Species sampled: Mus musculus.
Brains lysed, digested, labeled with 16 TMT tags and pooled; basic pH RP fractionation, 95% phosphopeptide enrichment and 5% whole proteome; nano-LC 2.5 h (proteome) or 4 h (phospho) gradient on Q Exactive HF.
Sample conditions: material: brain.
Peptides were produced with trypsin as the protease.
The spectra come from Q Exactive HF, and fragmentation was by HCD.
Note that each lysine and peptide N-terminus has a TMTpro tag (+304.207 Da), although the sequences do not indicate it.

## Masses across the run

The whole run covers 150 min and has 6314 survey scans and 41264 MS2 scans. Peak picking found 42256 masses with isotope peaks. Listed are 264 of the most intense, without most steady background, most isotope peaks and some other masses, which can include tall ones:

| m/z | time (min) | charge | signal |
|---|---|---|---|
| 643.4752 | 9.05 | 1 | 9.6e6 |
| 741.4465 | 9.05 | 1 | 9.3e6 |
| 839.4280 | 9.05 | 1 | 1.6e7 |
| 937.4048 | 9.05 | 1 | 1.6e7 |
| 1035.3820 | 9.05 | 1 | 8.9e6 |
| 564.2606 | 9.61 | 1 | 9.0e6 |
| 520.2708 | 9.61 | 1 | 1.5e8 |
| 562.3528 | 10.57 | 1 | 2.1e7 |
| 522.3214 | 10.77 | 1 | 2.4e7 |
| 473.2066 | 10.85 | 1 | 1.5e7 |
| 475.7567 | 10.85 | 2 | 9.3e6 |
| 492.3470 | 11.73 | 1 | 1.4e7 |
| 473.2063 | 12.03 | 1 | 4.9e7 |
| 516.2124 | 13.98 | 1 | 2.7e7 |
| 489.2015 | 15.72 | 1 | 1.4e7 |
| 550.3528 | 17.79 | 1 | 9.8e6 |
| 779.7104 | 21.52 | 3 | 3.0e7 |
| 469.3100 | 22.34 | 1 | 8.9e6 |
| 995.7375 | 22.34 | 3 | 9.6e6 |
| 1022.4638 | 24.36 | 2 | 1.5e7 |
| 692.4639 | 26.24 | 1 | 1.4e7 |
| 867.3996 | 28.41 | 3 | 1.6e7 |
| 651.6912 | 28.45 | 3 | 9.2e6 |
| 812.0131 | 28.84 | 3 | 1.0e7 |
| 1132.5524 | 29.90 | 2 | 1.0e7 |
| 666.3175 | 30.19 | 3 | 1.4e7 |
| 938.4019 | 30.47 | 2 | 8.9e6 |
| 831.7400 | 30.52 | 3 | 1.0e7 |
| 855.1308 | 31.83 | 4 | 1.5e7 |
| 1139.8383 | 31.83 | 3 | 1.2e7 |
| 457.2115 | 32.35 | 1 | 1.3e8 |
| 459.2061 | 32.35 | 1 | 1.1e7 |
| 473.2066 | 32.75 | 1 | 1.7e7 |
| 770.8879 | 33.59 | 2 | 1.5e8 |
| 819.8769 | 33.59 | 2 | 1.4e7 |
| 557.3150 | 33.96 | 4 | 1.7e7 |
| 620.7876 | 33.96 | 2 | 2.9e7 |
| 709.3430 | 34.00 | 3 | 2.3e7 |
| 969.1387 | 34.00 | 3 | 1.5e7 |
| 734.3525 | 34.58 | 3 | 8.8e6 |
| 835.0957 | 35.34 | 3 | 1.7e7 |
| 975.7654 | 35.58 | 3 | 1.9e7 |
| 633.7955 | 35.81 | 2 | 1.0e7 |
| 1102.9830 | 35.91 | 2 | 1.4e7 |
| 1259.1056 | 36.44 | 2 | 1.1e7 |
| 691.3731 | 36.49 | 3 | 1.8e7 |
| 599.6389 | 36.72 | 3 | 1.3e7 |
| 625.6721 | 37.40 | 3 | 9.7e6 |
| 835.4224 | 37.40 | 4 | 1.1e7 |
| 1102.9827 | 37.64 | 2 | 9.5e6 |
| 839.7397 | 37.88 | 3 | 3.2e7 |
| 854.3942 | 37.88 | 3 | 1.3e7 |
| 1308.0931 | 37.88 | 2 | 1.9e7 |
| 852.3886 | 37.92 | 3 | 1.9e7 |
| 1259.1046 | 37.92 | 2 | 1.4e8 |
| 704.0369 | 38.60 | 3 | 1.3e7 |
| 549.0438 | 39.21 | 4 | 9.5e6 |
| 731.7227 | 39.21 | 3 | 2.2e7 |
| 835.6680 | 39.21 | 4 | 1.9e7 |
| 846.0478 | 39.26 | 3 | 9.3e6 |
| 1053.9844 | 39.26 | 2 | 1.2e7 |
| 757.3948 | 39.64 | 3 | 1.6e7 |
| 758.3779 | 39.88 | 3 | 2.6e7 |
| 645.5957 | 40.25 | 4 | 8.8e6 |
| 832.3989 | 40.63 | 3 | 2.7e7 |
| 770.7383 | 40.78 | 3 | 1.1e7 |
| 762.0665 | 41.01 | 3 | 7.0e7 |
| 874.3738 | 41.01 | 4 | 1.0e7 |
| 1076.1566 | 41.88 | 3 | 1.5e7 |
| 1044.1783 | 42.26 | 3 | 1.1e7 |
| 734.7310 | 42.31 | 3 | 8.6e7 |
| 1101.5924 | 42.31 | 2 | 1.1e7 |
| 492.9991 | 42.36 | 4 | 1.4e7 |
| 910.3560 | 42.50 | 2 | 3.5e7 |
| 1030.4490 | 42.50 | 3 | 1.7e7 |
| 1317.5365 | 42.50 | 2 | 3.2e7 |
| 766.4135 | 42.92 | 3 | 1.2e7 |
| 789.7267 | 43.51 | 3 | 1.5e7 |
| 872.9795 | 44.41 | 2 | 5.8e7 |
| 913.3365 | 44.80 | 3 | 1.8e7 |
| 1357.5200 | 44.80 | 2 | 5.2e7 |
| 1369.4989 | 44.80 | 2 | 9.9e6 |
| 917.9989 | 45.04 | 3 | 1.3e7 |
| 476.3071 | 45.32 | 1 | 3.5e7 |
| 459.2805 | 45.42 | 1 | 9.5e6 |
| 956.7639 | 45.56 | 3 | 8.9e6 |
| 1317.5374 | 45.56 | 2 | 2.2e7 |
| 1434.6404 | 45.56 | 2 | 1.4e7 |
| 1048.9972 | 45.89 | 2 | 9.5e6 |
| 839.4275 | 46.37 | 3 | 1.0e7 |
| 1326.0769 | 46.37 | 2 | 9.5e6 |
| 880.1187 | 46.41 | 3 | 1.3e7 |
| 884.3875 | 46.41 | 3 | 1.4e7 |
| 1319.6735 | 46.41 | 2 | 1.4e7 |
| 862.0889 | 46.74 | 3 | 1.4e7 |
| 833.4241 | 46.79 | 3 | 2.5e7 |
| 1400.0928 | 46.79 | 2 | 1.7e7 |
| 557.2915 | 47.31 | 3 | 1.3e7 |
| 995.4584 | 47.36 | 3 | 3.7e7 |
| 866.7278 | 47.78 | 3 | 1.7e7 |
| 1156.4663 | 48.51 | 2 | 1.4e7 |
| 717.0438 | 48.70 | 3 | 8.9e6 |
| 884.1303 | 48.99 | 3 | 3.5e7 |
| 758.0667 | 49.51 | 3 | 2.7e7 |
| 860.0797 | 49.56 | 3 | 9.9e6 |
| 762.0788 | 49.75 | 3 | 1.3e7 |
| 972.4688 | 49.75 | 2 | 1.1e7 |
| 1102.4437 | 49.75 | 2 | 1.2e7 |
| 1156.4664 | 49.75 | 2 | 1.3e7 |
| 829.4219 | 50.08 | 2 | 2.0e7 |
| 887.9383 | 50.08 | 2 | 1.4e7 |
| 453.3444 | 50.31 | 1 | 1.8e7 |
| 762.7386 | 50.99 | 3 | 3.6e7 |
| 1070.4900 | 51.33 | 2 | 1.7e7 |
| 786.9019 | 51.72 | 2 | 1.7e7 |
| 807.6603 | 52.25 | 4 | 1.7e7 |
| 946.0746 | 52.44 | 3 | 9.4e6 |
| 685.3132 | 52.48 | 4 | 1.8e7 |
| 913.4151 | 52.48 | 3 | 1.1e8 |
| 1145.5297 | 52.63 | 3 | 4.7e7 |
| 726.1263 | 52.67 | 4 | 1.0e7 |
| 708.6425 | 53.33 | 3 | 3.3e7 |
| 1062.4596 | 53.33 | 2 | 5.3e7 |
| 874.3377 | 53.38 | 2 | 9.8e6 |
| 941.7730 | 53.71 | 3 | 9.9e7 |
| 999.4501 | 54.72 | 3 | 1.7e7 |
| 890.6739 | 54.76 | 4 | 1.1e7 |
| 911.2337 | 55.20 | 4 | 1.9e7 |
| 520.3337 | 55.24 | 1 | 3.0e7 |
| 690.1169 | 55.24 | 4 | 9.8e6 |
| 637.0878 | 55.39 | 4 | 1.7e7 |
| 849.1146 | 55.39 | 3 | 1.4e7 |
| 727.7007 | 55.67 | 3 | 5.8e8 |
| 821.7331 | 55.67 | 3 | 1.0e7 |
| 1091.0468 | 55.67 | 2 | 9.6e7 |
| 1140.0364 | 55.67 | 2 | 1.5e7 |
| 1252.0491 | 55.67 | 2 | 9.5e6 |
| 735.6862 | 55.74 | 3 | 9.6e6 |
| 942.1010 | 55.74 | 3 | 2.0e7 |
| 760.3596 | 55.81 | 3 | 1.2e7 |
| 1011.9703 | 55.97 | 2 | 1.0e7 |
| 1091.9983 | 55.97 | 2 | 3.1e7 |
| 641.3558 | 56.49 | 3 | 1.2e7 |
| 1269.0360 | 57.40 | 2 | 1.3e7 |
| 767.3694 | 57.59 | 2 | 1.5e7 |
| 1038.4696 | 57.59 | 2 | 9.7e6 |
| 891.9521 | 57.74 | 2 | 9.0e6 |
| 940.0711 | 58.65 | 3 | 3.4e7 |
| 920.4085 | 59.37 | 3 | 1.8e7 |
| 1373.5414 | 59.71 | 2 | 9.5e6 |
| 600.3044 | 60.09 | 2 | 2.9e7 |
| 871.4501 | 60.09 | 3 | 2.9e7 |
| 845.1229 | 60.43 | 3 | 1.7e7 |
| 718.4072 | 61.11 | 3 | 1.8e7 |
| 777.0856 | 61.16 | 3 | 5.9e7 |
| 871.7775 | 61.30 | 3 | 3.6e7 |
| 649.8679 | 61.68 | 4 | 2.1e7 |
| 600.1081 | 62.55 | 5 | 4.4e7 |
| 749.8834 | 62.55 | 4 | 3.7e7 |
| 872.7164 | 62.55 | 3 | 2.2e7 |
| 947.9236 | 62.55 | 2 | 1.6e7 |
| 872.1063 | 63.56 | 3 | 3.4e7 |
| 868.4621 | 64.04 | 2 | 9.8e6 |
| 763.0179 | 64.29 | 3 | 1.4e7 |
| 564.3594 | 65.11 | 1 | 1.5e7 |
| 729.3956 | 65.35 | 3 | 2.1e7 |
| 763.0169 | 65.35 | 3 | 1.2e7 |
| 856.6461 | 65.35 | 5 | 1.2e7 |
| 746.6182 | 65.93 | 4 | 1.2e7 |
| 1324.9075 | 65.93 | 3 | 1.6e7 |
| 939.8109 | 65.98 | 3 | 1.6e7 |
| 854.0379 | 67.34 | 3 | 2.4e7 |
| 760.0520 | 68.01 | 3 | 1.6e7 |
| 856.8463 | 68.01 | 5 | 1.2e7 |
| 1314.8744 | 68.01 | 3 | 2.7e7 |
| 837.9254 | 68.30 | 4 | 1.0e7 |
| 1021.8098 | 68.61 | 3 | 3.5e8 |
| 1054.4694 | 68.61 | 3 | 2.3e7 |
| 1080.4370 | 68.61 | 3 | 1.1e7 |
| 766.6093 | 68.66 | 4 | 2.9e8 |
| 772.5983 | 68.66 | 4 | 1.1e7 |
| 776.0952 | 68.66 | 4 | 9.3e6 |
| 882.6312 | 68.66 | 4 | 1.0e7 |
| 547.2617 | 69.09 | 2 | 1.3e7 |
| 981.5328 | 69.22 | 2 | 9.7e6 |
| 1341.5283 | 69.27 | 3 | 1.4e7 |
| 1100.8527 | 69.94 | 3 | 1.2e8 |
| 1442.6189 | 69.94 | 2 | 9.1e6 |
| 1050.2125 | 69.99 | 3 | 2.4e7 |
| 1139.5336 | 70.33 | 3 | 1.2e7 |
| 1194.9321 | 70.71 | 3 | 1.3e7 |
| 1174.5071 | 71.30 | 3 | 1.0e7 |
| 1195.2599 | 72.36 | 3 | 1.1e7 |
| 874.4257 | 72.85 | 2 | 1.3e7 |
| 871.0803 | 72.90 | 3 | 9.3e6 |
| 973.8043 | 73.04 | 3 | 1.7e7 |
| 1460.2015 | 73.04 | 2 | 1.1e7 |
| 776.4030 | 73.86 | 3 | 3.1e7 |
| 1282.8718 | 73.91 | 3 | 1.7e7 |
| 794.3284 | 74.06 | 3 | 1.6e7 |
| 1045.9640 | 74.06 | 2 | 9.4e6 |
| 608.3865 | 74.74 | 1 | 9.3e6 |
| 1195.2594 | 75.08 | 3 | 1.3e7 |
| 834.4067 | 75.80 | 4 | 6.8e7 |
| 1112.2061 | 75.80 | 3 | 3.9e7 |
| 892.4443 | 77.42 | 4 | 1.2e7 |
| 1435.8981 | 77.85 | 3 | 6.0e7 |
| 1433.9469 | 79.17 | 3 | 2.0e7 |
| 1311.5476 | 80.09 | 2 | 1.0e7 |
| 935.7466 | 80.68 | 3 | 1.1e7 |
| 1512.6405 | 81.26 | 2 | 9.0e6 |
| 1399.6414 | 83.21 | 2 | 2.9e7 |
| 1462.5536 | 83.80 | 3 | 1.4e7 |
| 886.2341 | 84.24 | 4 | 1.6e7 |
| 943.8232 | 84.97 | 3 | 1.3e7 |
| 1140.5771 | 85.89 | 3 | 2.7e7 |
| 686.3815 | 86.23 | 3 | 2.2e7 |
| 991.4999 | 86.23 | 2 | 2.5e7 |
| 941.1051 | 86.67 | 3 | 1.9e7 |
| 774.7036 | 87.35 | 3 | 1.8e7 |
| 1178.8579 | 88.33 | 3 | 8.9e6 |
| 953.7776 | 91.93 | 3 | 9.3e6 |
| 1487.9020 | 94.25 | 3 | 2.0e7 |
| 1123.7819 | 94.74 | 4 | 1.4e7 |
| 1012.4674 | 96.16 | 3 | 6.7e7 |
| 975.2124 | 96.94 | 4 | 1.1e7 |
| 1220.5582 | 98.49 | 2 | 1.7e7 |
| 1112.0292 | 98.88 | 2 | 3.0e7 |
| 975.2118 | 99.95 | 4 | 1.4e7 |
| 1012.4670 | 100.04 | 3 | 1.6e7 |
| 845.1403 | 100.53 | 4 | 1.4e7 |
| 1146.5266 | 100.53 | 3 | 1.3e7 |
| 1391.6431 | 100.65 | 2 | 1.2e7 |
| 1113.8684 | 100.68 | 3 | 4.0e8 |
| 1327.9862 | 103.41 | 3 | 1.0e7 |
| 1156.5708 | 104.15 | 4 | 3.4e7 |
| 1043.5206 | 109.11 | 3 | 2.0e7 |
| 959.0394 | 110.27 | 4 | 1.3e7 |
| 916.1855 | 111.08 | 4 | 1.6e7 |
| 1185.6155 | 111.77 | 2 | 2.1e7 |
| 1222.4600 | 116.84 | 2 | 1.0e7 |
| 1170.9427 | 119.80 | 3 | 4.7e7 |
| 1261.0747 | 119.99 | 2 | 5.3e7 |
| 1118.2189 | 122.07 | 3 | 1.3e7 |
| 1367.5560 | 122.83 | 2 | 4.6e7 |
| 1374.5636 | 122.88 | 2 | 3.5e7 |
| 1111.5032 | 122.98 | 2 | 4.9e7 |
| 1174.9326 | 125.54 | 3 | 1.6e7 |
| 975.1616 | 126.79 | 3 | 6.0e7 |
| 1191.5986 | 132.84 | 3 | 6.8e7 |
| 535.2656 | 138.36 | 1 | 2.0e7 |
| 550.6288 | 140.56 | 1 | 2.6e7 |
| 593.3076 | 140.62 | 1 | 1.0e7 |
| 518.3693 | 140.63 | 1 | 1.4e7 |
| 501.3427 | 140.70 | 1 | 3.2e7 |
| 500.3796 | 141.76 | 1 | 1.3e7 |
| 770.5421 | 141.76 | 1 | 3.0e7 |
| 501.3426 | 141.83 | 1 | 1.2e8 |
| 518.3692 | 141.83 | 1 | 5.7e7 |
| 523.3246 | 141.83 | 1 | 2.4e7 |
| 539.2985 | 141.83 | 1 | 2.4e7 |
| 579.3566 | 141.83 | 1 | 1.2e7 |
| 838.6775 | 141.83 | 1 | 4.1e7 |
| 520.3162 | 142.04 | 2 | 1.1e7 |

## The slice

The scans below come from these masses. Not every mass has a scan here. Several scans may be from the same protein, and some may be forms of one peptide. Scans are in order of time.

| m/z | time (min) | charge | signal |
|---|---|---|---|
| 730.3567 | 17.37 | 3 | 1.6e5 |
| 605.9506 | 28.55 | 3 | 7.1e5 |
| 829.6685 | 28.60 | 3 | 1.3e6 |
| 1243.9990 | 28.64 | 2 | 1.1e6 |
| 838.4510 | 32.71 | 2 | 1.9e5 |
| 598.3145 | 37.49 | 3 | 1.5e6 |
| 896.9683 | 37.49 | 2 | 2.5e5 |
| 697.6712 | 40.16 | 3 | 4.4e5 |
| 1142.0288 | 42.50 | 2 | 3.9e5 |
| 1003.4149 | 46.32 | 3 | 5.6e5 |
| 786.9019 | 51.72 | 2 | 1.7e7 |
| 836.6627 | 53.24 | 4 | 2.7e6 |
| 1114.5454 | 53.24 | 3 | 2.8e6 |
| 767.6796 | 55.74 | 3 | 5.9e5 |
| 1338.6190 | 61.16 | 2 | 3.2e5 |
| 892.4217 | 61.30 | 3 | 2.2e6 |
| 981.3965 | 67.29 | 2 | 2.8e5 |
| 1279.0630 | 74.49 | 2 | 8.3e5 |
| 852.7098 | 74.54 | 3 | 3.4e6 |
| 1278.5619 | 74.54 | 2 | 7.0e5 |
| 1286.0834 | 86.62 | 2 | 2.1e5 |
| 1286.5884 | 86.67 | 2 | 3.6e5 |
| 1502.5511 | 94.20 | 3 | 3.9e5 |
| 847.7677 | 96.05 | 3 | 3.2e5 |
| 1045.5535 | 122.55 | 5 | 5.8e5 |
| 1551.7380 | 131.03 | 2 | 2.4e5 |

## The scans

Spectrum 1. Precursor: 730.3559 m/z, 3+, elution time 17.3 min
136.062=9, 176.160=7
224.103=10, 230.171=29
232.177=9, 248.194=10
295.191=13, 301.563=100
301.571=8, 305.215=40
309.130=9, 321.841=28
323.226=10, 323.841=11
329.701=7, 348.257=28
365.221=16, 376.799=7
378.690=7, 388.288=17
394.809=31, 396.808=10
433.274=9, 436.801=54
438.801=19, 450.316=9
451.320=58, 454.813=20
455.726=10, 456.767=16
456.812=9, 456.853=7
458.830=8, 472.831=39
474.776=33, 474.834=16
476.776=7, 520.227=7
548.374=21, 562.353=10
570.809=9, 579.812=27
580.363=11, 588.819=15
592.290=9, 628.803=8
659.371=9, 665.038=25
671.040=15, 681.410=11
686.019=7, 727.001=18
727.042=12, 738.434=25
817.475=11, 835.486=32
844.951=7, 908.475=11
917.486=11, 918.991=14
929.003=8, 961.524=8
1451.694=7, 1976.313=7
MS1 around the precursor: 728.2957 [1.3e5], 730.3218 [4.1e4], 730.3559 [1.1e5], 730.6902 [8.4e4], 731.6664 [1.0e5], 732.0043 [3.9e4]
Annotated peaks: y1 at 451.320, y2 at 580.363, y3 at 681.410, y4 at 738.434, y5 at 835.486, b1 at 433.274, b2++ at 295.191, b3++ at 378.690, y2-H2O at 562.353, y5-H2O at 817.475, y7-H3PO4 at 961.524, b3-H3PO4++ at 329.701, b4-H3PO4++ at 365.221, b5-H2O++ at 455.726, b9-H3PO4++ at 628.803, cleaved tag at 305.215
Suggested sequence: QRS[Phospho]ATTTGS[Phospho]PGTEK
Match confidence: 0.55
Next best: QRS[Phospho]AT[Phospho]TTGSPGTEK - 0.35
Source protein: Ral GTPase-activating protein subunit alpha-1 (Ralgapa1, Q6GYP7)

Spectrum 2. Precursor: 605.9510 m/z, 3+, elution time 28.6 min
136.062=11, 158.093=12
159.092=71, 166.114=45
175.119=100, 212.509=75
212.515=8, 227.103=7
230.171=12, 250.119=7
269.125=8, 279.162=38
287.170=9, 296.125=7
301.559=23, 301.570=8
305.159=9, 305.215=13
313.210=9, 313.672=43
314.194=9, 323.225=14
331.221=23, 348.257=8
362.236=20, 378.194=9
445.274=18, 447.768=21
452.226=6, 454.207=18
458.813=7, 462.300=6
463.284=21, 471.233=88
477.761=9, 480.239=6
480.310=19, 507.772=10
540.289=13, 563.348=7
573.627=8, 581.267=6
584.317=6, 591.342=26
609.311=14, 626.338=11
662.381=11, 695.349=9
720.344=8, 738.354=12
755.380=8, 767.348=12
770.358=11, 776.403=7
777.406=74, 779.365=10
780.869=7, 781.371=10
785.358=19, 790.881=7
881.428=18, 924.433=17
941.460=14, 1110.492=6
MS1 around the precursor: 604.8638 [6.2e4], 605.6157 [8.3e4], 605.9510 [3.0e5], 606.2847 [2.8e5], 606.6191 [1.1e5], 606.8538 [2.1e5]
Annotated peaks: y1 at 175.119, y2 at 331.221, y2++ at 166.114, y4++ at 279.162, b1 at 362.236, b2 at 463.284, b3 at 591.342, b4 at 662.381, b5 at 777.406, y1-NH3 at 158.093, y2-H2O at 313.210, y2-NH3 at 314.194, y4-NH3 at 540.289, y5-H3PO4 at 626.338, y5-H3PO4++ at 313.672, y6-H3PO4 at 755.380, y6-H3PO4++ at 378.194, y7-H3PO4 at 941.460, y7-H3PO4++ at 471.233, b2-H2O at 445.274, a3 at 563.348, internal-PE at 227.103, immonium W at 159.092, cleaved tag at 305.215
Suggested sequence: GTQADWES[Phospho]PERR
Match confidence: 0.99
Source protein: Voltage-dependent R-type calcium channel subunit alpha-1E (Cacna1e, Q61290)

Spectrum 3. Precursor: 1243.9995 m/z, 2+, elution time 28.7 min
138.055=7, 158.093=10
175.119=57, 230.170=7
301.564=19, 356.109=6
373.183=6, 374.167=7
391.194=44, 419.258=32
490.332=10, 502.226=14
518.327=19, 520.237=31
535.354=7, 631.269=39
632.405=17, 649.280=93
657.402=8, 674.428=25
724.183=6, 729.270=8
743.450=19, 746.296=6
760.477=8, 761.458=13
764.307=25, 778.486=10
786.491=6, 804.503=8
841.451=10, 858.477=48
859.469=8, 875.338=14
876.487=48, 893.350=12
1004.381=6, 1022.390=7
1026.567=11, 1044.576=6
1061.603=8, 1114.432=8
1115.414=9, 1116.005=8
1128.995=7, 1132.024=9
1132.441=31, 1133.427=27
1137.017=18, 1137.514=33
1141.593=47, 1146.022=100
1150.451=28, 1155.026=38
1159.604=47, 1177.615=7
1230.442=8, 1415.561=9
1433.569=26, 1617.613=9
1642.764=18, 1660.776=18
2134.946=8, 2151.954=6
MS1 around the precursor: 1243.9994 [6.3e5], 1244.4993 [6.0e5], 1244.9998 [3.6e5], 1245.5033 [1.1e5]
Annotated peaks: y1 at 175.119, y3 at 391.194, y4 at 520.237, y5 at 649.280, y6 at 764.307, y7 at 893.350, y8 at 1022.390, y9 at 1150.451, b1 at 419.258, b2 at 518.327, b3 at 674.428, y1-NH3 at 158.093, y3-H2O at 373.183, y3-NH3 at 374.167, y4-H2O at 502.226, y5-H2O at 631.269, y6-H2O at 746.296, y7-H2O at 875.338, y8-H2O at 1004.381, y9-H2O at 1132.441, y9-NH3 at 1133.427, y12-H3PO4 at 1433.569, b3-NH3 at 657.402, b4-H3PO4 at 743.450, b5-H3PO4 at 858.477, a2 at 490.332
Suggested sequence: NVRS[Phospho]DVS[Phospho]DQEEDEESER
Match confidence: 0.99
Source protein: Pericentriolar material 1 protein (Pcm1, Q9R0L6)

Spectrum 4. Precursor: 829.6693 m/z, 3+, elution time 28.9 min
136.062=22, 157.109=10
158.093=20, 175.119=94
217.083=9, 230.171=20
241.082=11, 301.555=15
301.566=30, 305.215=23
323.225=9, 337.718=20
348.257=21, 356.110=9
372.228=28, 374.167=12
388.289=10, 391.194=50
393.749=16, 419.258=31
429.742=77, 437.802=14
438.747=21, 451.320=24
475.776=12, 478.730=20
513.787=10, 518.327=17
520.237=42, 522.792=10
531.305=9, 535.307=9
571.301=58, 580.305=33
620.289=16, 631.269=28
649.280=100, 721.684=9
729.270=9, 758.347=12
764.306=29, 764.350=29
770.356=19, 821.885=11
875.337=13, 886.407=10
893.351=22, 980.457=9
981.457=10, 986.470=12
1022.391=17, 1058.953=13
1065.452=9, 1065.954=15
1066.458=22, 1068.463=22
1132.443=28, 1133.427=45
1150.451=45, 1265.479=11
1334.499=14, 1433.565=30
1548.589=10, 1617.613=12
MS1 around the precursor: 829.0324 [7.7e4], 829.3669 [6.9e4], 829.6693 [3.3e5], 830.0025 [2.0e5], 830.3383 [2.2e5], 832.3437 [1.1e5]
Same neutral mass as scan 3, at another charge and at about the same time. Recurring here: scan 3's y1, y3, y4, y5, y6, y7, y8 and y9.
Annotated peaks: y1 at 175.119, y3 at 391.194, y4 at 520.237, y5 at 649.280, y6 at 764.306, y7 at 893.351, y8 at 1022.391, y9 at 1150.451, y10 at 1265.479, b1 at 419.258, b2 at 518.327, b3++ at 337.718, b5++ at 478.730, y1-H2O at 157.109, y1-NH3 at 158.093, y3-NH3 at 374.167, y5-H2O at 631.269, y7-H2O at 875.337, y9-H2O at 1132.443, y9-NH3 at 1133.427, y11-H3PO4 at 1334.499, y12-H3PO4 at 1433.565, y13-H3PO4 at 1548.589, b4-H3PO4++ at 372.228, b5-H3PO4++ at 429.742, b8-H3PO4++ at 620.289, internal-ES at 217.083, cleaved tag at 305.215
Suggested sequence: NVRS[Phospho]DVS[Phospho]DQEEDEESER
Match confidence: 0.99
Source protein: Pericentriolar material 1 protein (Pcm1, Q9R0L6)

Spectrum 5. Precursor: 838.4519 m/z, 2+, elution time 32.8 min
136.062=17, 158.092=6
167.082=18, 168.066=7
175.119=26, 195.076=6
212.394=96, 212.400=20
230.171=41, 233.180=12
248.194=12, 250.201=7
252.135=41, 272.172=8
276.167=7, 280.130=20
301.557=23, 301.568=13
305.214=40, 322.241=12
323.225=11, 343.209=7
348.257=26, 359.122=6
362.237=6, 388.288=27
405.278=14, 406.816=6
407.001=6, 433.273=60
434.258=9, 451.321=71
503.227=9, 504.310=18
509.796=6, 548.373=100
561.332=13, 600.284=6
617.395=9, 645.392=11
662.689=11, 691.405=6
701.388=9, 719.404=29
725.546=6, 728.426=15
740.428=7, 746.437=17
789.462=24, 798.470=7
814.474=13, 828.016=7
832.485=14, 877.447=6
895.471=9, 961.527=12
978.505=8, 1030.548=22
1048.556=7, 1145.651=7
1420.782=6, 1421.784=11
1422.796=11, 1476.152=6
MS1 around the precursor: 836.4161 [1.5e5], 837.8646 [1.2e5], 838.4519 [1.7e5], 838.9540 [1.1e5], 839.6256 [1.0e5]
Annotated peaks: y1 at 451.321, y2 at 548.373, b1 at 433.273, b2 at 504.310, b3 at 561.332, b5 at 719.404, b6 at 832.485, b7 at 961.527, y3-H3PO4 at 617.395, y4-H3PO4 at 746.437, y9-H3PO4 at 1145.651, b5-H2O at 701.388, b6-H2O at 814.474, b8-H3PO4 at 1030.548, a1 at 405.278, a5 at 691.405, precursor-H3PO4++ at 789.462, cleaved tag at 305.214
Suggested sequence: QAGGTIES[Phospho]PK
Match confidence: 0.99
Source protein: Protocadherin 9 (Pcdh9, F8VPK8)

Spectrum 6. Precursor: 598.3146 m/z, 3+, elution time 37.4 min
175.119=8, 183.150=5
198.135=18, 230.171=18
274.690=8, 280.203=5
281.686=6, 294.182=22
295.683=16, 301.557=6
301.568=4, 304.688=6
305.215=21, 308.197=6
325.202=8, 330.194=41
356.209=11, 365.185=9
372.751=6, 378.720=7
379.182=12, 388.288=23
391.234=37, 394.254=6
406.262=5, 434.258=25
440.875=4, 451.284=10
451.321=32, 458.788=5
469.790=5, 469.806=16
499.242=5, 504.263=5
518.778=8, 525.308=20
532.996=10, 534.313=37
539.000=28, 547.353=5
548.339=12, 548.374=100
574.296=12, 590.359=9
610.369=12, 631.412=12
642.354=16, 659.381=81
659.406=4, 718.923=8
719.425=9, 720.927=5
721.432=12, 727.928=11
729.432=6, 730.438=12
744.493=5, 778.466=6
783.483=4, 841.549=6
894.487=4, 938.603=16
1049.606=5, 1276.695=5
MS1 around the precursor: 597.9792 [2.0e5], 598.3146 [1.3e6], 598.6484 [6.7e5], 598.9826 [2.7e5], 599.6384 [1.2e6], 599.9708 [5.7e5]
Annotated peaks: y1 at 451.321, y2 at 548.374, y2++ at 274.690, b1 at 434.258, b2 at 590.359, b2++ at 295.683, b3++ at 379.182, y3-H3PO4 at 631.412, y4-H3PO4 at 744.493, y4-H3PO4++ at 372.751, y5-H3PO4 at 841.549, y6-H3PO4 at 938.603, y6-H3PO4++ at 469.806, b3-H3PO4 at 659.381, b3-H3PO4++ at 330.194, b4-H3PO4++ at 378.720, b7-H3PO4++ at 574.296, a1 at 406.262, internal-PPL at 308.197, cleaved tag at 305.215
Suggested sequence: ERS[Phospho]PPLT[Phospho]PK
Match confidence: 0.99
Source protein: Jouberin (Ahi1, Q8K3E5)

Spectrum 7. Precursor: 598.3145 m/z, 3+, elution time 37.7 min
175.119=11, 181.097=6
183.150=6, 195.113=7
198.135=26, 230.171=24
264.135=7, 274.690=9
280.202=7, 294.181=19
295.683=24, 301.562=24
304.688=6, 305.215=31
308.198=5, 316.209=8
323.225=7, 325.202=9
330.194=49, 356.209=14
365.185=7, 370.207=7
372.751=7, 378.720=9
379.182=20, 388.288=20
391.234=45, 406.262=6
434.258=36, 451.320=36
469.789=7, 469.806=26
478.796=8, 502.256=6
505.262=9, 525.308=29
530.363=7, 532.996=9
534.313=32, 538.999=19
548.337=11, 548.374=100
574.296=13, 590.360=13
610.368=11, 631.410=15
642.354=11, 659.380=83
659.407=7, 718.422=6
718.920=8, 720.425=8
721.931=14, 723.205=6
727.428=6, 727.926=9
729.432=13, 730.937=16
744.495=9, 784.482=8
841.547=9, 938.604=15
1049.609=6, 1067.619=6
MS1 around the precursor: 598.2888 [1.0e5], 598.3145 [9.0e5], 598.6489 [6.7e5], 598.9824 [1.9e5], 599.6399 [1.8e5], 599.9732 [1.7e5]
The same precursor as scan 6 and at about the same time. Shared peaks include that scan's b1, b2, b2++, b3++, y1, y2 and y2++.
Annotated peaks: y1 at 451.320, y2 at 548.374, y2++ at 274.690, b1 at 434.258, b2 at 590.360, b2++ at 295.683, b3++ at 379.182, y2-H2O at 530.363, y3-H3PO4 at 631.410, y3-H3PO4++ at 316.209, y4-H3PO4 at 744.495, y4-H3PO4++ at 372.751, y5-H3PO4 at 841.547, y6-H3PO4 at 938.604, y6-H3PO4++ at 469.806, b3-H3PO4 at 659.380, b3-H3PO4++ at 330.194, b4-H3PO4++ at 378.720, b7-H3PO4++ at 574.296, a1 at 406.262, internal-PP at 195.113, internal-PPL at 308.198, cleaved tag at 305.215
Suggested sequence: ERS[Phospho]PPLT[Phospho]PK
Match confidence: 0.99
Source protein: Jouberin (Ahi1, Q8K3E5)

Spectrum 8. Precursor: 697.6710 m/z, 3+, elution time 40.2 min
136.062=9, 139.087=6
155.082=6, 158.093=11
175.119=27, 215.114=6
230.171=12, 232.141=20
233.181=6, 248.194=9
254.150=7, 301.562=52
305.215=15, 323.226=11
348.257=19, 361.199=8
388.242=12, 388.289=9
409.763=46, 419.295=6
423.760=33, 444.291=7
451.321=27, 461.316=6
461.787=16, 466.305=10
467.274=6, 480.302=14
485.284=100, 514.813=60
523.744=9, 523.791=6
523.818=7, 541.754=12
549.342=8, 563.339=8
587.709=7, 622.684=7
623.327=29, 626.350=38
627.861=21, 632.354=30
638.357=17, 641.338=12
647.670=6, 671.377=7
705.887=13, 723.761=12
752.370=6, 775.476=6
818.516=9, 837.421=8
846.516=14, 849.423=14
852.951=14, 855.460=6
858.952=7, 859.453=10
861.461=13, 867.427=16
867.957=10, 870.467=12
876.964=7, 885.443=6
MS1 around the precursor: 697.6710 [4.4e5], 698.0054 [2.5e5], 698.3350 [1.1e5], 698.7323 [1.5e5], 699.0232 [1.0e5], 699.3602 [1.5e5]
Annotated peaks: y1 at 175.119, y2 at 232.141, y5 at 485.284, b1 at 461.316, b4 at 775.476, b4++ at 388.242, b5 at 846.516, b5++ at 423.760, b6++ at 480.302, y1-NH3 at 158.093, y2-NH3 at 215.114, y7-H3PO4 at 641.338, y9-H3PO4 at 867.427, b7-H3PO4++ at 514.813, b8-H3PO4++ at 563.339, b9-H3PO4++ at 627.861, b10-H3PO4++ at 671.377, a5 at 818.516, internal-PGV at 254.150, cleaved tag at 305.215
Suggested sequence: RVTNAIS[Phospho]PESS[Phospho]PGVGR
Match confidence: 0.95
Source protein: Pericentriolar material 1 protein (Pcm1, Q9R0L6)

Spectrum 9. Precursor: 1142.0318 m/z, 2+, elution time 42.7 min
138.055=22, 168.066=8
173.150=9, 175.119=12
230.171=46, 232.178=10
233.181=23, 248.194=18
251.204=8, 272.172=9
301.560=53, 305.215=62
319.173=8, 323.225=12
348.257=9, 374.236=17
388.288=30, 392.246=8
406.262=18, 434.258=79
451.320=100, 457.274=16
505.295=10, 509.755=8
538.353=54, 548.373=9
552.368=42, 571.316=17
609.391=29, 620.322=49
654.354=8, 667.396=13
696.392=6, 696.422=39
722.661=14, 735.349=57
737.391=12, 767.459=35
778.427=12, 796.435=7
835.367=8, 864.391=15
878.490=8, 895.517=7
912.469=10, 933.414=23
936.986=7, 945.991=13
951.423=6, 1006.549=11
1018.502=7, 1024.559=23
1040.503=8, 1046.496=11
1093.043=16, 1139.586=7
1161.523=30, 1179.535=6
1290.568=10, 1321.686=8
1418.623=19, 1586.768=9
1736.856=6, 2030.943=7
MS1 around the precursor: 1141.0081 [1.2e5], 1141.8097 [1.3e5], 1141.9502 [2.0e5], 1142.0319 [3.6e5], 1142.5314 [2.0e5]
Annotated peaks: y1 at 451.320, y2 at 538.353, y3 at 609.391, y4 at 696.422, y5 at 767.459, y6 at 895.517, y7 at 1024.559, y8 at 1139.586, b1 at 434.258, b2 at 505.295, b3 at 620.322, b4 at 735.349, b5 at 864.391, y6-NH3 at 878.490, y7-H2O at 1006.549, y10-H3PO4 at 1321.686, b6-H3PO4 at 933.414, b7-H3PO4 at 1046.496, b8-H3PO4 at 1161.523, b9-H3PO4 at 1290.568, b10-H3PO4 at 1418.623, a1 at 406.262, precursor-H3PO4++ at 1093.043, cleaved tag at 305.215
Suggested sequence: EADDES[Phospho]LDEQASASK
Match confidence: 0.99
Source protein: Cdc42 effector protein 4 (Cdc42ep4, Q9JM96)

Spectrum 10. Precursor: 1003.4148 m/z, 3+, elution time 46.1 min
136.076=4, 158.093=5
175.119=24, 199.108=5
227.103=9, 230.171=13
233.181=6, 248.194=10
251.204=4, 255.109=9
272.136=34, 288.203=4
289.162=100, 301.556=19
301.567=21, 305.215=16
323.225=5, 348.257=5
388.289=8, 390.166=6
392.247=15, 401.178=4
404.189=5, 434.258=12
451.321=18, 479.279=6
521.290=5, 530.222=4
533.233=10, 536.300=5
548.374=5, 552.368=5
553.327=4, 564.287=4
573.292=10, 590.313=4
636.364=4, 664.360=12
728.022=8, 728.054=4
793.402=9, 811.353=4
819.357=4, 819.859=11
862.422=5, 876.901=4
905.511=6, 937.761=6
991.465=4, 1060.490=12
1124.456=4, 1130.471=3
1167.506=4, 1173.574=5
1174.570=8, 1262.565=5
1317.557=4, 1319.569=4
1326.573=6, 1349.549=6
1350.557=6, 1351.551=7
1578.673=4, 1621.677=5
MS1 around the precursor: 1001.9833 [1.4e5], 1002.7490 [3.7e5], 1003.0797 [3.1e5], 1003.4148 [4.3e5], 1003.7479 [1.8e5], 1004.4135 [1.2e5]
Annotated peaks: y1 at 175.119, y2 at 289.162, y3 at 404.189, y4 at 533.233, y13++ at 819.357, b1 at 392.247, b2 at 479.279, b3 at 536.300, b4 at 664.360, b5 at 793.402, y1-NH3 at 158.093, y2-NH3 at 272.136, y6-NH3++ at 401.178, y8-NH3++ at 530.222, y9-NH3 at 1130.471, b6-H3PO4 at 862.422, b7-H3PO4 at 991.465, a4 at 636.364, internal-PE-CO at 199.108, internal-PE at 227.103, internal-PEY at 390.166, immonium Y at 136.076, cleaved tag at 305.215, y13++ isotope at 819.859
Suggested sequence: SSGQES[Phospho]ES[Phospho]IPEYTAEEEREDNR picked at isotope +2
Match confidence: 0.80
Next best: SSGQES[Phospho]ESIPEYT[Phospho]AEEEREDNR picked at isotope +2 - 0.05
Source protein: Protein prune homolog 2 (Prune2, Q52KR3)

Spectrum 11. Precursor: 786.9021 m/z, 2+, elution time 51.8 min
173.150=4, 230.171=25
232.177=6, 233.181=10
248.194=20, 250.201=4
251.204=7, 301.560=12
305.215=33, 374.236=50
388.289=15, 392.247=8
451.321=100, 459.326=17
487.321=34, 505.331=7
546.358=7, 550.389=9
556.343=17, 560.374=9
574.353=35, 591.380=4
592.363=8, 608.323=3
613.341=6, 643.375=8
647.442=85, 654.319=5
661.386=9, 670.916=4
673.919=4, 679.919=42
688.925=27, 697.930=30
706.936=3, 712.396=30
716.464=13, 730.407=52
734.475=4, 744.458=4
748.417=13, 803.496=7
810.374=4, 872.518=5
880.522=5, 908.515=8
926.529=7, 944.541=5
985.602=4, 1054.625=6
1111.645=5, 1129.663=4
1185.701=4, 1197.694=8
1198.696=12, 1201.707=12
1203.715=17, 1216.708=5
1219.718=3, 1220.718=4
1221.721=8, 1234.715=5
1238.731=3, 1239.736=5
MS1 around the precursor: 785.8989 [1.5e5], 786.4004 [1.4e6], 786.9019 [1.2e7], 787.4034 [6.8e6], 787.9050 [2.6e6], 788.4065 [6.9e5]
Annotated peaks: y1 at 451.321, y2 at 550.389, y3 at 647.442, b1 at 392.247, b2 at 505.331, y4-H3PO4 at 716.464, y5-H3PO4 at 803.496, b2-H2O at 487.321, b3-H3PO4 at 574.353, b3-H2O at 654.319, b4-H3PO4 at 661.386, cleaved tag at 305.215
Suggested sequence: SLS[Phospho]SS[Phospho]PVK
Match confidence: 0.80
Next best: S[Phospho]LSSS[Phospho]PVK - 0.10; SLSS[Phospho]S[Phospho]PVK - 0.05
Source protein: Cdc42 effector protein 4 (Cdc42ep4, Q9JM96)

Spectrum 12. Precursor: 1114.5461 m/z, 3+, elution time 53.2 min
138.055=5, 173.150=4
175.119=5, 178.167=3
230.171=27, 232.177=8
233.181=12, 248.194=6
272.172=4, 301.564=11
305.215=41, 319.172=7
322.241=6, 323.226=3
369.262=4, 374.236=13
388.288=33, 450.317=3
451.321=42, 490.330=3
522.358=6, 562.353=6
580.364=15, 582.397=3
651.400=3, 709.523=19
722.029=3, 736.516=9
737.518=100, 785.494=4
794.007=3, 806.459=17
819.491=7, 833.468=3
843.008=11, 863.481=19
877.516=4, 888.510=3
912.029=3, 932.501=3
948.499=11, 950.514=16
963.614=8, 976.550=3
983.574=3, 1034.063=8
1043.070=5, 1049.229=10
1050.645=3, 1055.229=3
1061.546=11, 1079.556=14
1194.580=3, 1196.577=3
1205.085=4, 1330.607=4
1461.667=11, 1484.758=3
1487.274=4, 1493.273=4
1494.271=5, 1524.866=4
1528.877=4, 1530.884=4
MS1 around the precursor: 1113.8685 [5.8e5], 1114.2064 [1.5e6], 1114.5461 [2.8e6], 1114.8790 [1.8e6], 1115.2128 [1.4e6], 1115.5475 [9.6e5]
Annotated peaks: y1 at 451.321, y2 at 580.364, y4 at 806.459, y5 at 863.481, y6 at 950.514, y7 at 1079.556, y8 at 1194.580, b1 at 737.518, b1++ at 369.262, b3 at 963.614, b4 at 1050.645, b6++ at 785.494, b7++ at 843.008, y2-H2O at 562.353, y6-H2O at 932.501, y7-H2O at 1061.546, b8-H3PO4++ at 877.516, a1 at 709.523, internal-PESSK at 833.468, internal-PESSKD at 948.499, cleaved tag at 305.215
Suggested sequence: KPESSKDS[Phospho]S[Phospho]EDESGPEEK
Match confidence: 0.98
Source protein: ADP-ribose glycohydrolase MACROD2 (Macrod2, Q3UYG8)

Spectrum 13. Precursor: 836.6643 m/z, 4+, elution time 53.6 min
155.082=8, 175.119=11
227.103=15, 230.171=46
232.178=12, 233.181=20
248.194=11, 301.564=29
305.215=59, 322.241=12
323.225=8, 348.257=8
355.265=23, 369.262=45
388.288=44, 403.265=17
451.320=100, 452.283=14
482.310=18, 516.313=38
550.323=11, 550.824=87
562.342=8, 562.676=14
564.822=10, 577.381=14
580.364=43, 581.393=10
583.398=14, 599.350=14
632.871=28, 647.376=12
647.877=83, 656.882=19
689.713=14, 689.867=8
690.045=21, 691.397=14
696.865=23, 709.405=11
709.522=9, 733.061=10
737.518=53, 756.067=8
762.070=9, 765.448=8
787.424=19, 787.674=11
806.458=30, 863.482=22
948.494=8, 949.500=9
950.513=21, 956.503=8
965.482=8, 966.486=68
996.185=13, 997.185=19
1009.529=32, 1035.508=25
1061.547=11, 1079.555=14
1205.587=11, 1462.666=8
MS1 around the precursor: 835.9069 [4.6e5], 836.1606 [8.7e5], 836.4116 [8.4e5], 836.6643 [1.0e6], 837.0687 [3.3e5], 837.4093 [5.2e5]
Annotated peaks: y1 at 451.320, y2 at 580.364, y3 at 709.405, y4 at 806.458, y5 at 863.482, y6 at 950.513, y7 at 1079.555, b1 at 737.518, b1++ at 369.262, b3++ at 482.310, b8++ at 966.486, y3-H2O at 691.397, y7-H2O at 1061.547, a1 at 709.522, cleaved tag at 305.215
Suggested sequence: KPES[Phospho]S[Phospho]KDSSEDESGPEEK picked at isotope +2
Match confidence: 0.30
Next best: KPES[Phospho]SKDS[Phospho]SEDESGPEEK picked at isotope +2 - 0.20; KPESS[Phospho]KDS[Phospho]SEDESGPEEK picked at isotope +2 - 0.20; KPESSKDS[Phospho]S[Phospho]EDESGPEEK picked at isotope +2 - 0.15
Source protein: ADP-ribose glycohydrolase MACROD2 (Macrod2, Q3UYG8), if the peptide is right

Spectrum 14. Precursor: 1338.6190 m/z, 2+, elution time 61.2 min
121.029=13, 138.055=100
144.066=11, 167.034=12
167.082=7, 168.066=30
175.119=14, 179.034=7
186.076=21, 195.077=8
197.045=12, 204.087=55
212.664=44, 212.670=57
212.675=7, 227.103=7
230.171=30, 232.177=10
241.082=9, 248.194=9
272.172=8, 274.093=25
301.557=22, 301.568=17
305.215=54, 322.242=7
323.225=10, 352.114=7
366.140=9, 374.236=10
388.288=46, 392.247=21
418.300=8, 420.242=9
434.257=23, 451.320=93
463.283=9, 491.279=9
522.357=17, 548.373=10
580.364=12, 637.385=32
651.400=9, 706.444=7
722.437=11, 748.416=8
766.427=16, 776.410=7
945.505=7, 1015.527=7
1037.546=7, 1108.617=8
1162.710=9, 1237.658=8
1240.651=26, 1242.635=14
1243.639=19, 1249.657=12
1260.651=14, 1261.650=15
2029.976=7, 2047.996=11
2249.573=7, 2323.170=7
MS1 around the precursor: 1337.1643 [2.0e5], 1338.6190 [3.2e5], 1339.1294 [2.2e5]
Annotated peaks: y1 at 451.320, y2 at 580.364, y3 at 637.385, y4 at 766.427, y8 at 1108.617, y9 at 1237.658, b1 at 392.247, b2 at 463.283, y4-H2O at 748.416, b6-H3PO4 at 945.505, cleaved tag at 305.215
Suggested sequence: SAS[Phospho]QERS[Phospho]LDEGVSVEGEK picked at isotope +1
Match confidence: 0.55
Next best: SAS[Phospho]Q[Deamidated]ERS[Phospho]LDEGVSVEGEK - 0.30
Source protein: Voltage-dependent R-type calcium channel subunit alpha-1E (Cacna1e, Q61290)

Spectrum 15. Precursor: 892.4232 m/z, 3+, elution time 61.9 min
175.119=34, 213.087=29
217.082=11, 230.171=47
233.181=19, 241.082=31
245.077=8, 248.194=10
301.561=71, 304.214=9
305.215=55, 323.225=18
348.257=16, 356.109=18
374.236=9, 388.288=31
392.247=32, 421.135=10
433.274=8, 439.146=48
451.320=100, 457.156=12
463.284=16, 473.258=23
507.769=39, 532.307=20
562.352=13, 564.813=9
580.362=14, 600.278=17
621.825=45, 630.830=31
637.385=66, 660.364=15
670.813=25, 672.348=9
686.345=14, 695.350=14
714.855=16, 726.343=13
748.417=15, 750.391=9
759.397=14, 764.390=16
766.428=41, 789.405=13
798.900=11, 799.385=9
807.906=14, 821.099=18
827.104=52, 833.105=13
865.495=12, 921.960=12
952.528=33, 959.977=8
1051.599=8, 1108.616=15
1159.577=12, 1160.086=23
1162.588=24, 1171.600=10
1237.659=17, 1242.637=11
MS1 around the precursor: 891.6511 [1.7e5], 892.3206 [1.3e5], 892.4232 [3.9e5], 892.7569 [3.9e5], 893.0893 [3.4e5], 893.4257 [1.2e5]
Annotated peaks: y1 at 451.320, y2 at 580.362, y3 at 637.385, y4 at 766.428, y5 at 865.495, y6 at 952.528, y7 at 1051.599, y8 at 1108.616, y9 at 1237.659, b1 at 392.247, b2 at 463.284, y2-H2O at 562.352, y4-H2O at 748.417, b3-H3PO4 at 532.307, b4-H3PO4 at 660.364, b5-H3PO4 at 789.405, b6-H3PO4++ at 473.258, b9-H3PO4++ at 670.813, cleaved tag at 305.215
Suggested sequence: SAS[Phospho]QERS[Phospho]LDEGVSVEGEK
Match confidence: 0.98
Source protein: Voltage-dependent R-type calcium channel subunit alpha-1E (Cacna1e, Q61290)

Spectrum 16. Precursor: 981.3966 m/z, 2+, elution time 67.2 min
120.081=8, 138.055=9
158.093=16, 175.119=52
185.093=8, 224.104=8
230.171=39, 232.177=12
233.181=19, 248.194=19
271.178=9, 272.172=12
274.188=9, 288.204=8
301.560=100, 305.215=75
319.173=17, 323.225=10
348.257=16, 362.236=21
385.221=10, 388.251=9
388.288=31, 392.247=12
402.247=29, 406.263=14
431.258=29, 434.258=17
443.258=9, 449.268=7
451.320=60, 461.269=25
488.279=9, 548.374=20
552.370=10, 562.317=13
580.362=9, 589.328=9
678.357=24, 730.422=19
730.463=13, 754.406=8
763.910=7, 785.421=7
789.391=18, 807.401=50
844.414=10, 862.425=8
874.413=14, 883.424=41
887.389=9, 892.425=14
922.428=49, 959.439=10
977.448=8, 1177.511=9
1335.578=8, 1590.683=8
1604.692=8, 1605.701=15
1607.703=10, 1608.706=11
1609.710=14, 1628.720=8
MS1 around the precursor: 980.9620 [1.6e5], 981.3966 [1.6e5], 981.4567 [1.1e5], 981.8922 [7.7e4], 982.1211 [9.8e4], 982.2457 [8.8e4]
Annotated peaks: y1 at 175.119, y2 at 288.204, y3 at 402.247, y5 at 678.357, y6 at 807.401, y7 at 922.428, b1 at 362.236, y1-NH3 at 158.093, y2-NH3 at 271.178, y3-NH3 at 385.221, y6-H2O at 789.391, y10-H3PO4 at 1177.511, y12-H3PO4 at 1335.578, b2-H3PO4 at 431.258, b3-H3PO4 at 488.279, b4-H3PO4 at 589.328, immonium F at 120.081, cleaved tag at 305.215
Suggested sequence: GS[Phospho]GTAS[Phospho]DDEFENLR
Match confidence: 0.80
Next best: GSGT[Phospho]AS[Phospho]DDEFENLR - 0.20
Source protein: E3 ubiquitin-protein ligase HUWE1 (Huwe1, Q7TMY8)

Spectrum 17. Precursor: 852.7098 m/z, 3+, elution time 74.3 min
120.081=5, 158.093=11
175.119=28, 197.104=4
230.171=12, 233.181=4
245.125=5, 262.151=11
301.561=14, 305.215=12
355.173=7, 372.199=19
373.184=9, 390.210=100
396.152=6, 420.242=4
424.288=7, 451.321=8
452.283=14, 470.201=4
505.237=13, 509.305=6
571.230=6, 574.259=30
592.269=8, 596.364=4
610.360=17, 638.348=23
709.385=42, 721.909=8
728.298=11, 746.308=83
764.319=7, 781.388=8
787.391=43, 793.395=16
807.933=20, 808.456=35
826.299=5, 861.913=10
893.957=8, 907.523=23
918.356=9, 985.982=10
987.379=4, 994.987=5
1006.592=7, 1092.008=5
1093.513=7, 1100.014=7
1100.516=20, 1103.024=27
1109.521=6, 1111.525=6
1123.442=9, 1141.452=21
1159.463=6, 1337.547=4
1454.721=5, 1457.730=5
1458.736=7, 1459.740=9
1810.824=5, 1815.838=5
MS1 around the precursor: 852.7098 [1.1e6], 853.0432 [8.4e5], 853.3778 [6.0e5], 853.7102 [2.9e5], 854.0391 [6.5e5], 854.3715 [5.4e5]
Annotated peaks: y1 at 175.119, y2 at 262.151, y3 at 390.210, y4 at 505.237, b1 at 452.283, b2 at 509.305, b3 at 638.348, b4 at 709.385, b5 at 808.456, b6 at 907.523, b7 at 1006.592, b9++ at 610.360, y1-NH3 at 158.093, y2-NH3 at 245.125, y3-H2O at 372.199, y3-NH3 at 373.184, y5-H3PO4 at 574.259, y7-H3PO4 at 746.308, y9-H3PO4 at 918.356, b12-H3PO4++ at 721.909, b14-H3PO4++ at 807.933, b16-H3PO4++ at 893.957, a1 at 424.288, immonium F at 120.081, cleaved tag at 305.215
Suggested sequence: FGEAVVVGRPGS[Phospho]GDGDS[Phospho]DQSR
Match confidence: 0.99
Source protein: Voltage-dependent R-type calcium channel subunit alpha-1E (Cacna1e, Q61290)

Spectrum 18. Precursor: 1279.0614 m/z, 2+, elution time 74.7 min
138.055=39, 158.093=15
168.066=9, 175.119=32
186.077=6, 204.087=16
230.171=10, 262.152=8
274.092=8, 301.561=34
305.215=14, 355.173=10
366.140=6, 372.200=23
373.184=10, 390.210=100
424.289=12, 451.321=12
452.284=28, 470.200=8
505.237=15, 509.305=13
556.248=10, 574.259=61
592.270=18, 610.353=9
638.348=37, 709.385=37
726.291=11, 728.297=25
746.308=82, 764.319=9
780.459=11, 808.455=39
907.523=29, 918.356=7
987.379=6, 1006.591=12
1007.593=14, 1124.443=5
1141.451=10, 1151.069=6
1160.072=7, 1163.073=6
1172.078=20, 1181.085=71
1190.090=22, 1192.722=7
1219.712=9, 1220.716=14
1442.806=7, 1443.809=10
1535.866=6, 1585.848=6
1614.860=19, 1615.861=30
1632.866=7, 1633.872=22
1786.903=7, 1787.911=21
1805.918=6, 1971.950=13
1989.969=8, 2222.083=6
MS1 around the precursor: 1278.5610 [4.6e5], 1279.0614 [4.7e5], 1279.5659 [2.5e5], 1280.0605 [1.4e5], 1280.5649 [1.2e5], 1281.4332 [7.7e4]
Annotated peaks: y1 at 175.119, y2 at 262.152, y3 at 390.210, y4 at 505.237, b1 at 452.284, b2 at 509.305, b3 at 638.348, b4 at 709.385, b5 at 808.455, b6 at 907.523, b7 at 1006.591, b9 at 1219.712, y1-NH3 at 158.093, y3-H2O at 372.200, y3-NH3 at 373.184, y5-H3PO4 at 574.259, y7-H3PO4 at 746.308, y9-H3PO4 at 918.356, b12-H3PO4 at 1442.806, b14-H3PO4 at 1614.860, b16-H3PO4 at 1786.903, a1 at 424.289, a3 at 610.353, a5 at 780.459, cleaved tag at 305.215, b7 isotope at 1007.593, b9 isotope at 1220.716, b12-H3PO4 isotope at 1443.809, b14-H3PO4 isotope at 1615.861, b16-H3PO4 isotope at 1787.911
Suggested sequence: FGEAVVVGRPGS[Phospho]GDGDS[Phospho]DQSR picked at isotope +1
Match confidence: 0.99
Source protein: Voltage-dependent R-type calcium channel subunit alpha-1E (Cacna1e, Q61290)

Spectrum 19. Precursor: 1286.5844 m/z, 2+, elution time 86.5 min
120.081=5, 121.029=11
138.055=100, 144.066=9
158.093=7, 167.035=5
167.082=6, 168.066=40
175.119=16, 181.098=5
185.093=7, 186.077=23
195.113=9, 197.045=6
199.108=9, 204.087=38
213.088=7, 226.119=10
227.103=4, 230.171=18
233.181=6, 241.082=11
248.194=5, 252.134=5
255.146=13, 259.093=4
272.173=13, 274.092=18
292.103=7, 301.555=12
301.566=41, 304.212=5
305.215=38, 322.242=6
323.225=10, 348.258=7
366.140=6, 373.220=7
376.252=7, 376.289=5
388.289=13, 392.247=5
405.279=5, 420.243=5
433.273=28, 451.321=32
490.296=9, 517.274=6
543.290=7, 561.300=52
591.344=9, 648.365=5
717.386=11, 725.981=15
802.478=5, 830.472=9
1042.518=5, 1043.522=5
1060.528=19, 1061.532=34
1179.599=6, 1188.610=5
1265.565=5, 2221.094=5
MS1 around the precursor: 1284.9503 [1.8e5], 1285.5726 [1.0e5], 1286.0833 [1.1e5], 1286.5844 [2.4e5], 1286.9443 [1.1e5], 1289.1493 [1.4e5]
Annotated peaks: y1 at 175.119, y2 at 272.173, y3 at 373.220, y5 at 561.300, y10 at 1060.528, b1 at 433.273, b2 at 490.296, b3 at 591.344, b4 at 648.365, y1-NH3 at 158.093, y2-NH3 at 255.146, y5-H2O at 543.290, y10-H2O at 1042.518, b5-H3PO4 at 717.386, b6-H3PO4 at 830.472, a1 at 405.279, cleaved tag at 305.215, y10-H2O isotope at 1043.522, y10 isotope at 1061.532
Suggested sequence: QGTGS[Phospho]LSESS[Phospho]IPSISDTSTPR picked at isotope +1
Match confidence: 0.25
Next best: QGTGS[Phospho]LSES[Phospho]SIPSISDTSTPR picked at isotope +1 - 0.25; QGTGS[Phospho]LS[Phospho]ESSIPSISDTSTPR picked at isotope +1 - 0.20; QGTGSLS[Phospho]ESS[Phospho]IPSISDTSTPR picked at isotope +1 - 0.10
Source protein: Voltage-dependent R-type calcium channel subunit alpha-1E (Cacna1e, Q61290)

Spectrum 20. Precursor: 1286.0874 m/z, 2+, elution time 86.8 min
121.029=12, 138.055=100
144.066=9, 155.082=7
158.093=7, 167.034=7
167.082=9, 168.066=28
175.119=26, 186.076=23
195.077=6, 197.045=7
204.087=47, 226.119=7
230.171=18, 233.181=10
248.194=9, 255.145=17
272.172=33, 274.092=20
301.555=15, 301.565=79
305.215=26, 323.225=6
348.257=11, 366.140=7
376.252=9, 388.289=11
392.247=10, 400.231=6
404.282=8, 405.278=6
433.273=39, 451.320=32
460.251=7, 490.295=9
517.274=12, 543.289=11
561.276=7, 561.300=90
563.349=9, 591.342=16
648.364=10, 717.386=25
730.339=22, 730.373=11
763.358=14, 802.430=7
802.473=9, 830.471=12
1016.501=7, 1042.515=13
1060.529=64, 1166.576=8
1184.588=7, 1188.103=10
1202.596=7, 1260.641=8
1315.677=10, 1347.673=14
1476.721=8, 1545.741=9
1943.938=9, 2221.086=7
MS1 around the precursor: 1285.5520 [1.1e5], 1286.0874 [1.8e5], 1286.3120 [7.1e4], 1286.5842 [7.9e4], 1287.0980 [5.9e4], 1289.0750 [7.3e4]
Annotated peaks: y1 at 175.119, y2 at 272.172, y4 at 460.251, y5 at 561.300, y7 at 763.358, y10 at 1060.529, y12 at 1260.641, y13 at 1347.673, y14 at 1476.721, b1 at 433.273, b2 at 490.295, b3 at 591.342, b4 at 648.364, y1-NH3 at 158.093, y2-NH3 at 255.145, y5-H2O at 543.289, y10-H2O at 1042.515, y15-H3PO4 at 1545.741, b5-H3PO4 at 717.386, b6-H3PO4 at 830.471, a1 at 405.278, a3 at 563.349, cleaved tag at 305.215
Suggested sequence: QGTGS[Phospho]LS[Phospho]ESSIPSISDTSTPR
Match confidence: 0.99
Source protein: Voltage-dependent R-type calcium channel subunit alpha-1E (Cacna1e, Q61290)

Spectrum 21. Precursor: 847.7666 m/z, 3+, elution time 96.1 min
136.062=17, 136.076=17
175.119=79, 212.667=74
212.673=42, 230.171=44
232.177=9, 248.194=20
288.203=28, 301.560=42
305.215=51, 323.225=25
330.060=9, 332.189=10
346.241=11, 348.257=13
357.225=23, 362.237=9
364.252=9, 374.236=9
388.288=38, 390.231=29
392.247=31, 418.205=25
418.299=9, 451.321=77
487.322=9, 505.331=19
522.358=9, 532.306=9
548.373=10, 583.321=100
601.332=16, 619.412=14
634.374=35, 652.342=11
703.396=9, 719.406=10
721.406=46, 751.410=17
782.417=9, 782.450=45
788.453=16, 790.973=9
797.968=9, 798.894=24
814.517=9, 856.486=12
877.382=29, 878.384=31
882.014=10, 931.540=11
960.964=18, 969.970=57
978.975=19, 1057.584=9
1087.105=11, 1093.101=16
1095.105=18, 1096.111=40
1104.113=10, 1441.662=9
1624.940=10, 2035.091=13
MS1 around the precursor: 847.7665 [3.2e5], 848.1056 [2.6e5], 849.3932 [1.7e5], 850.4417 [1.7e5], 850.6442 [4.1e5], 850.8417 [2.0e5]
Annotated peaks: y1 at 175.119, y2 at 288.203, b1 at 392.247, b2 at 505.331, b3 at 634.374, b4 at 721.406, b6 at 931.540, b10++ at 797.968, y3-H3PO4 at 357.225, y5-H3PO4 at 583.321, b2-H2O at 487.322, b4-H2O at 703.396, b12-H3PO4++ at 882.014, a1 at 364.252, cleaved tag at 305.215
Suggested sequence: SLESPLSSGKVS[Phospho]PES[Phospho]IR
Match confidence: 0.95
Source protein: Protein turtle homolog B (Igsf9b, E9PZ19)

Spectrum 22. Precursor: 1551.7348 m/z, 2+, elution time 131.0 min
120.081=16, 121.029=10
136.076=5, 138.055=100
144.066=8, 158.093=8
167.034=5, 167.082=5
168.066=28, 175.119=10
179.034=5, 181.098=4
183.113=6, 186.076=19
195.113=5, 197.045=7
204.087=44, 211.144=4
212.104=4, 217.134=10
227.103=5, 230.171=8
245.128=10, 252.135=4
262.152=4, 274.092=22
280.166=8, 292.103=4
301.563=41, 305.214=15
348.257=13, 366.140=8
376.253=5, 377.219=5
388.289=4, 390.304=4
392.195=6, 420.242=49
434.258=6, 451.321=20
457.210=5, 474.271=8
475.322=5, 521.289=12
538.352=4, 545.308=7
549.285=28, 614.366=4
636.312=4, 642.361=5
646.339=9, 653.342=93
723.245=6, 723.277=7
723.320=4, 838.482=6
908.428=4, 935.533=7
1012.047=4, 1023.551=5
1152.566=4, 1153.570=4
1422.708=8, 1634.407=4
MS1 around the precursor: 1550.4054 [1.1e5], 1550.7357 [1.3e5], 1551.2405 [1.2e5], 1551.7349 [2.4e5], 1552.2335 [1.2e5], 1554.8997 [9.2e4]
Annotated peaks: y1 at 175.119, y2 at 262.152, y5 at 653.342, y10 at 1152.566, b1 at 420.242, b2 at 549.285, b3 at 646.339, y1-NH3 at 158.093, y3-NH3 at 392.195, y5-NH3 at 636.312, a2 at 521.289, immonium F at 120.081, cleaved tag at 305.214, y10 isotope at 1153.570
Suggested sequence: DEPPPLS[Phospho]PAPLTPAT[Phospho]PSSLDPFFSR picked at isotope +2
Match confidence: 0.35
Next best: DEPPPLS[Phospho]PAPLT[Phospho]PATPSSLDPFFSR picked at isotope +2 - 0.25; DEPPPLSPAPLT[Phospho]PAT[Phospho]PSSLDPFFSR picked at isotope +2 - 0.10
Source protein: E3 ubiquitin-protein ligase HUWE1 (Huwe1, Q7TMY8), if the peptide is right

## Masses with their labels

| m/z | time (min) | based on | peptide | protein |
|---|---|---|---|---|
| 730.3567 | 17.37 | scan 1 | QRS[Phospho]ATTTGS[Phospho]PGTEK (site uncertain) | Ralgapa1 |
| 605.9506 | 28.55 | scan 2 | GTQADWES[Phospho]PERR | Cacna1e |
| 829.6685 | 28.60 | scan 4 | NVRS[Phospho]DVS[Phospho]DQEEDEESER | Pcm1 |
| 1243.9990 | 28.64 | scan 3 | NVRS[Phospho]DVS[Phospho]DQEEDEESER | Pcm1 |
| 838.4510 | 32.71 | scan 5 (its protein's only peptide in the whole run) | QAGGTIES[Phospho]PK | Pcdh9 (rests on one peptide) |
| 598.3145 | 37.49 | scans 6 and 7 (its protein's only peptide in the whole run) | ERS[Phospho]PPLT[Phospho]PK | Ahi1 (rests on one peptide) |
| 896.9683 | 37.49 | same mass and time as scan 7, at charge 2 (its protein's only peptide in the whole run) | ERS[Phospho]PPLT[Phospho]PK | Ahi1 (rests on one peptide) |
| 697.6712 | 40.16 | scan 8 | RVTNAIS[Phospho]PESS[Phospho]PGVGR | Pcm1 |
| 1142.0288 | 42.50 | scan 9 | EADDES[Phospho]LDEQASASK | Cdc42ep4 |
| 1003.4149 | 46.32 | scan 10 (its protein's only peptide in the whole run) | SSGQES[Phospho]ES[Phospho]IPEYTAEEEREDNR picked at isotope +2 (site uncertain) | Prune2 (rests on one peptide) |
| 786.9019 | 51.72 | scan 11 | SLS[Phospho]SS[Phospho]PVK (site uncertain) | Cdc42ep4 |
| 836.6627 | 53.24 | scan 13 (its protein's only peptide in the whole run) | KPES[Phospho]S[Phospho]KDSSEDESGPEEK picked at isotope +2 (only a guess) | Macrod2, if the peptide is right (rests on one peptide) |
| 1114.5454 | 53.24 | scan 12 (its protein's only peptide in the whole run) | KPESSKDS[Phospho]S[Phospho]EDESGPEEK | Macrod2 (rests on one peptide) |
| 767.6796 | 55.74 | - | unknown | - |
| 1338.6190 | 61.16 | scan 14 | SAS[Phospho]QERS[Phospho]LDEGVSVEGEK picked at isotope +1 (uncertain) | Cacna1e |
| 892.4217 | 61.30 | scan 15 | SAS[Phospho]QERS[Phospho]LDEGVSVEGEK | Cacna1e |
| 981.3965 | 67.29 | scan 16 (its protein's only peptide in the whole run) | GS[Phospho]GTAS[Phospho]DDEFENLR (site uncertain) | Huwe1 (rests on one peptide) |
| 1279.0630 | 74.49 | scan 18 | FGEAVVVGRPGS[Phospho]GDGDS[Phospho]DQSR picked at isotope +1 | Cacna1e |
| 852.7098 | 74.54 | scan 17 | FGEAVVVGRPGS[Phospho]GDGDS[Phospho]DQSR | Cacna1e |
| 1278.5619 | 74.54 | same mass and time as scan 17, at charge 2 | FGEAVVVGRPGS[Phospho]GDGDS[Phospho]DQSR | Cacna1e |
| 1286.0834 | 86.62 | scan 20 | QGTGS[Phospho]LS[Phospho]ESSIPSISDTSTPR | Cacna1e |
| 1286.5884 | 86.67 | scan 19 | QGTGS[Phospho]LSESS[Phospho]IPSISDTSTPR picked at isotope +1 (site uncertain) | Cacna1e |
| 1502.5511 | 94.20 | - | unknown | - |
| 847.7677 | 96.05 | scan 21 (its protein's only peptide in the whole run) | SLESPLSSGKVS[Phospho]PES[Phospho]IR | Igsf9b (rests on one peptide) |
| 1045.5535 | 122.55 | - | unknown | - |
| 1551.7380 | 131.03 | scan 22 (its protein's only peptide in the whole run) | DEPPPLS[Phospho]PAPLTPAT[Phospho]PSSLDPFFSR picked at isotope +2 (only a guess) | Huwe1, if the peptide is right (rests on one peptide) |

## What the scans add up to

- Scans 2, 14, 15, 17, 18, 19 and 20: 4 peptides of Voltage-dependent R-type calcium channel subunit alpha-1E (Cacna1e, Q61290). These scans cover residues 4-24, 942-959, 2066-2077 and 2093-2113 of its 2272 residues.
- Scans 3, 4 and 8: 2 peptides of Pericentriolar material 1 protein (Pcm1, Q9R0L6). These scans cover residues 59-74 and 1763-1779 of its 2025 residues.
- Scans 9 and 11: 2 peptides of Cdc42 effector protein 4 (Cdc42ep4, Q9JM96). These scans cover residues 59-73 and 136-143 of its 349 residues.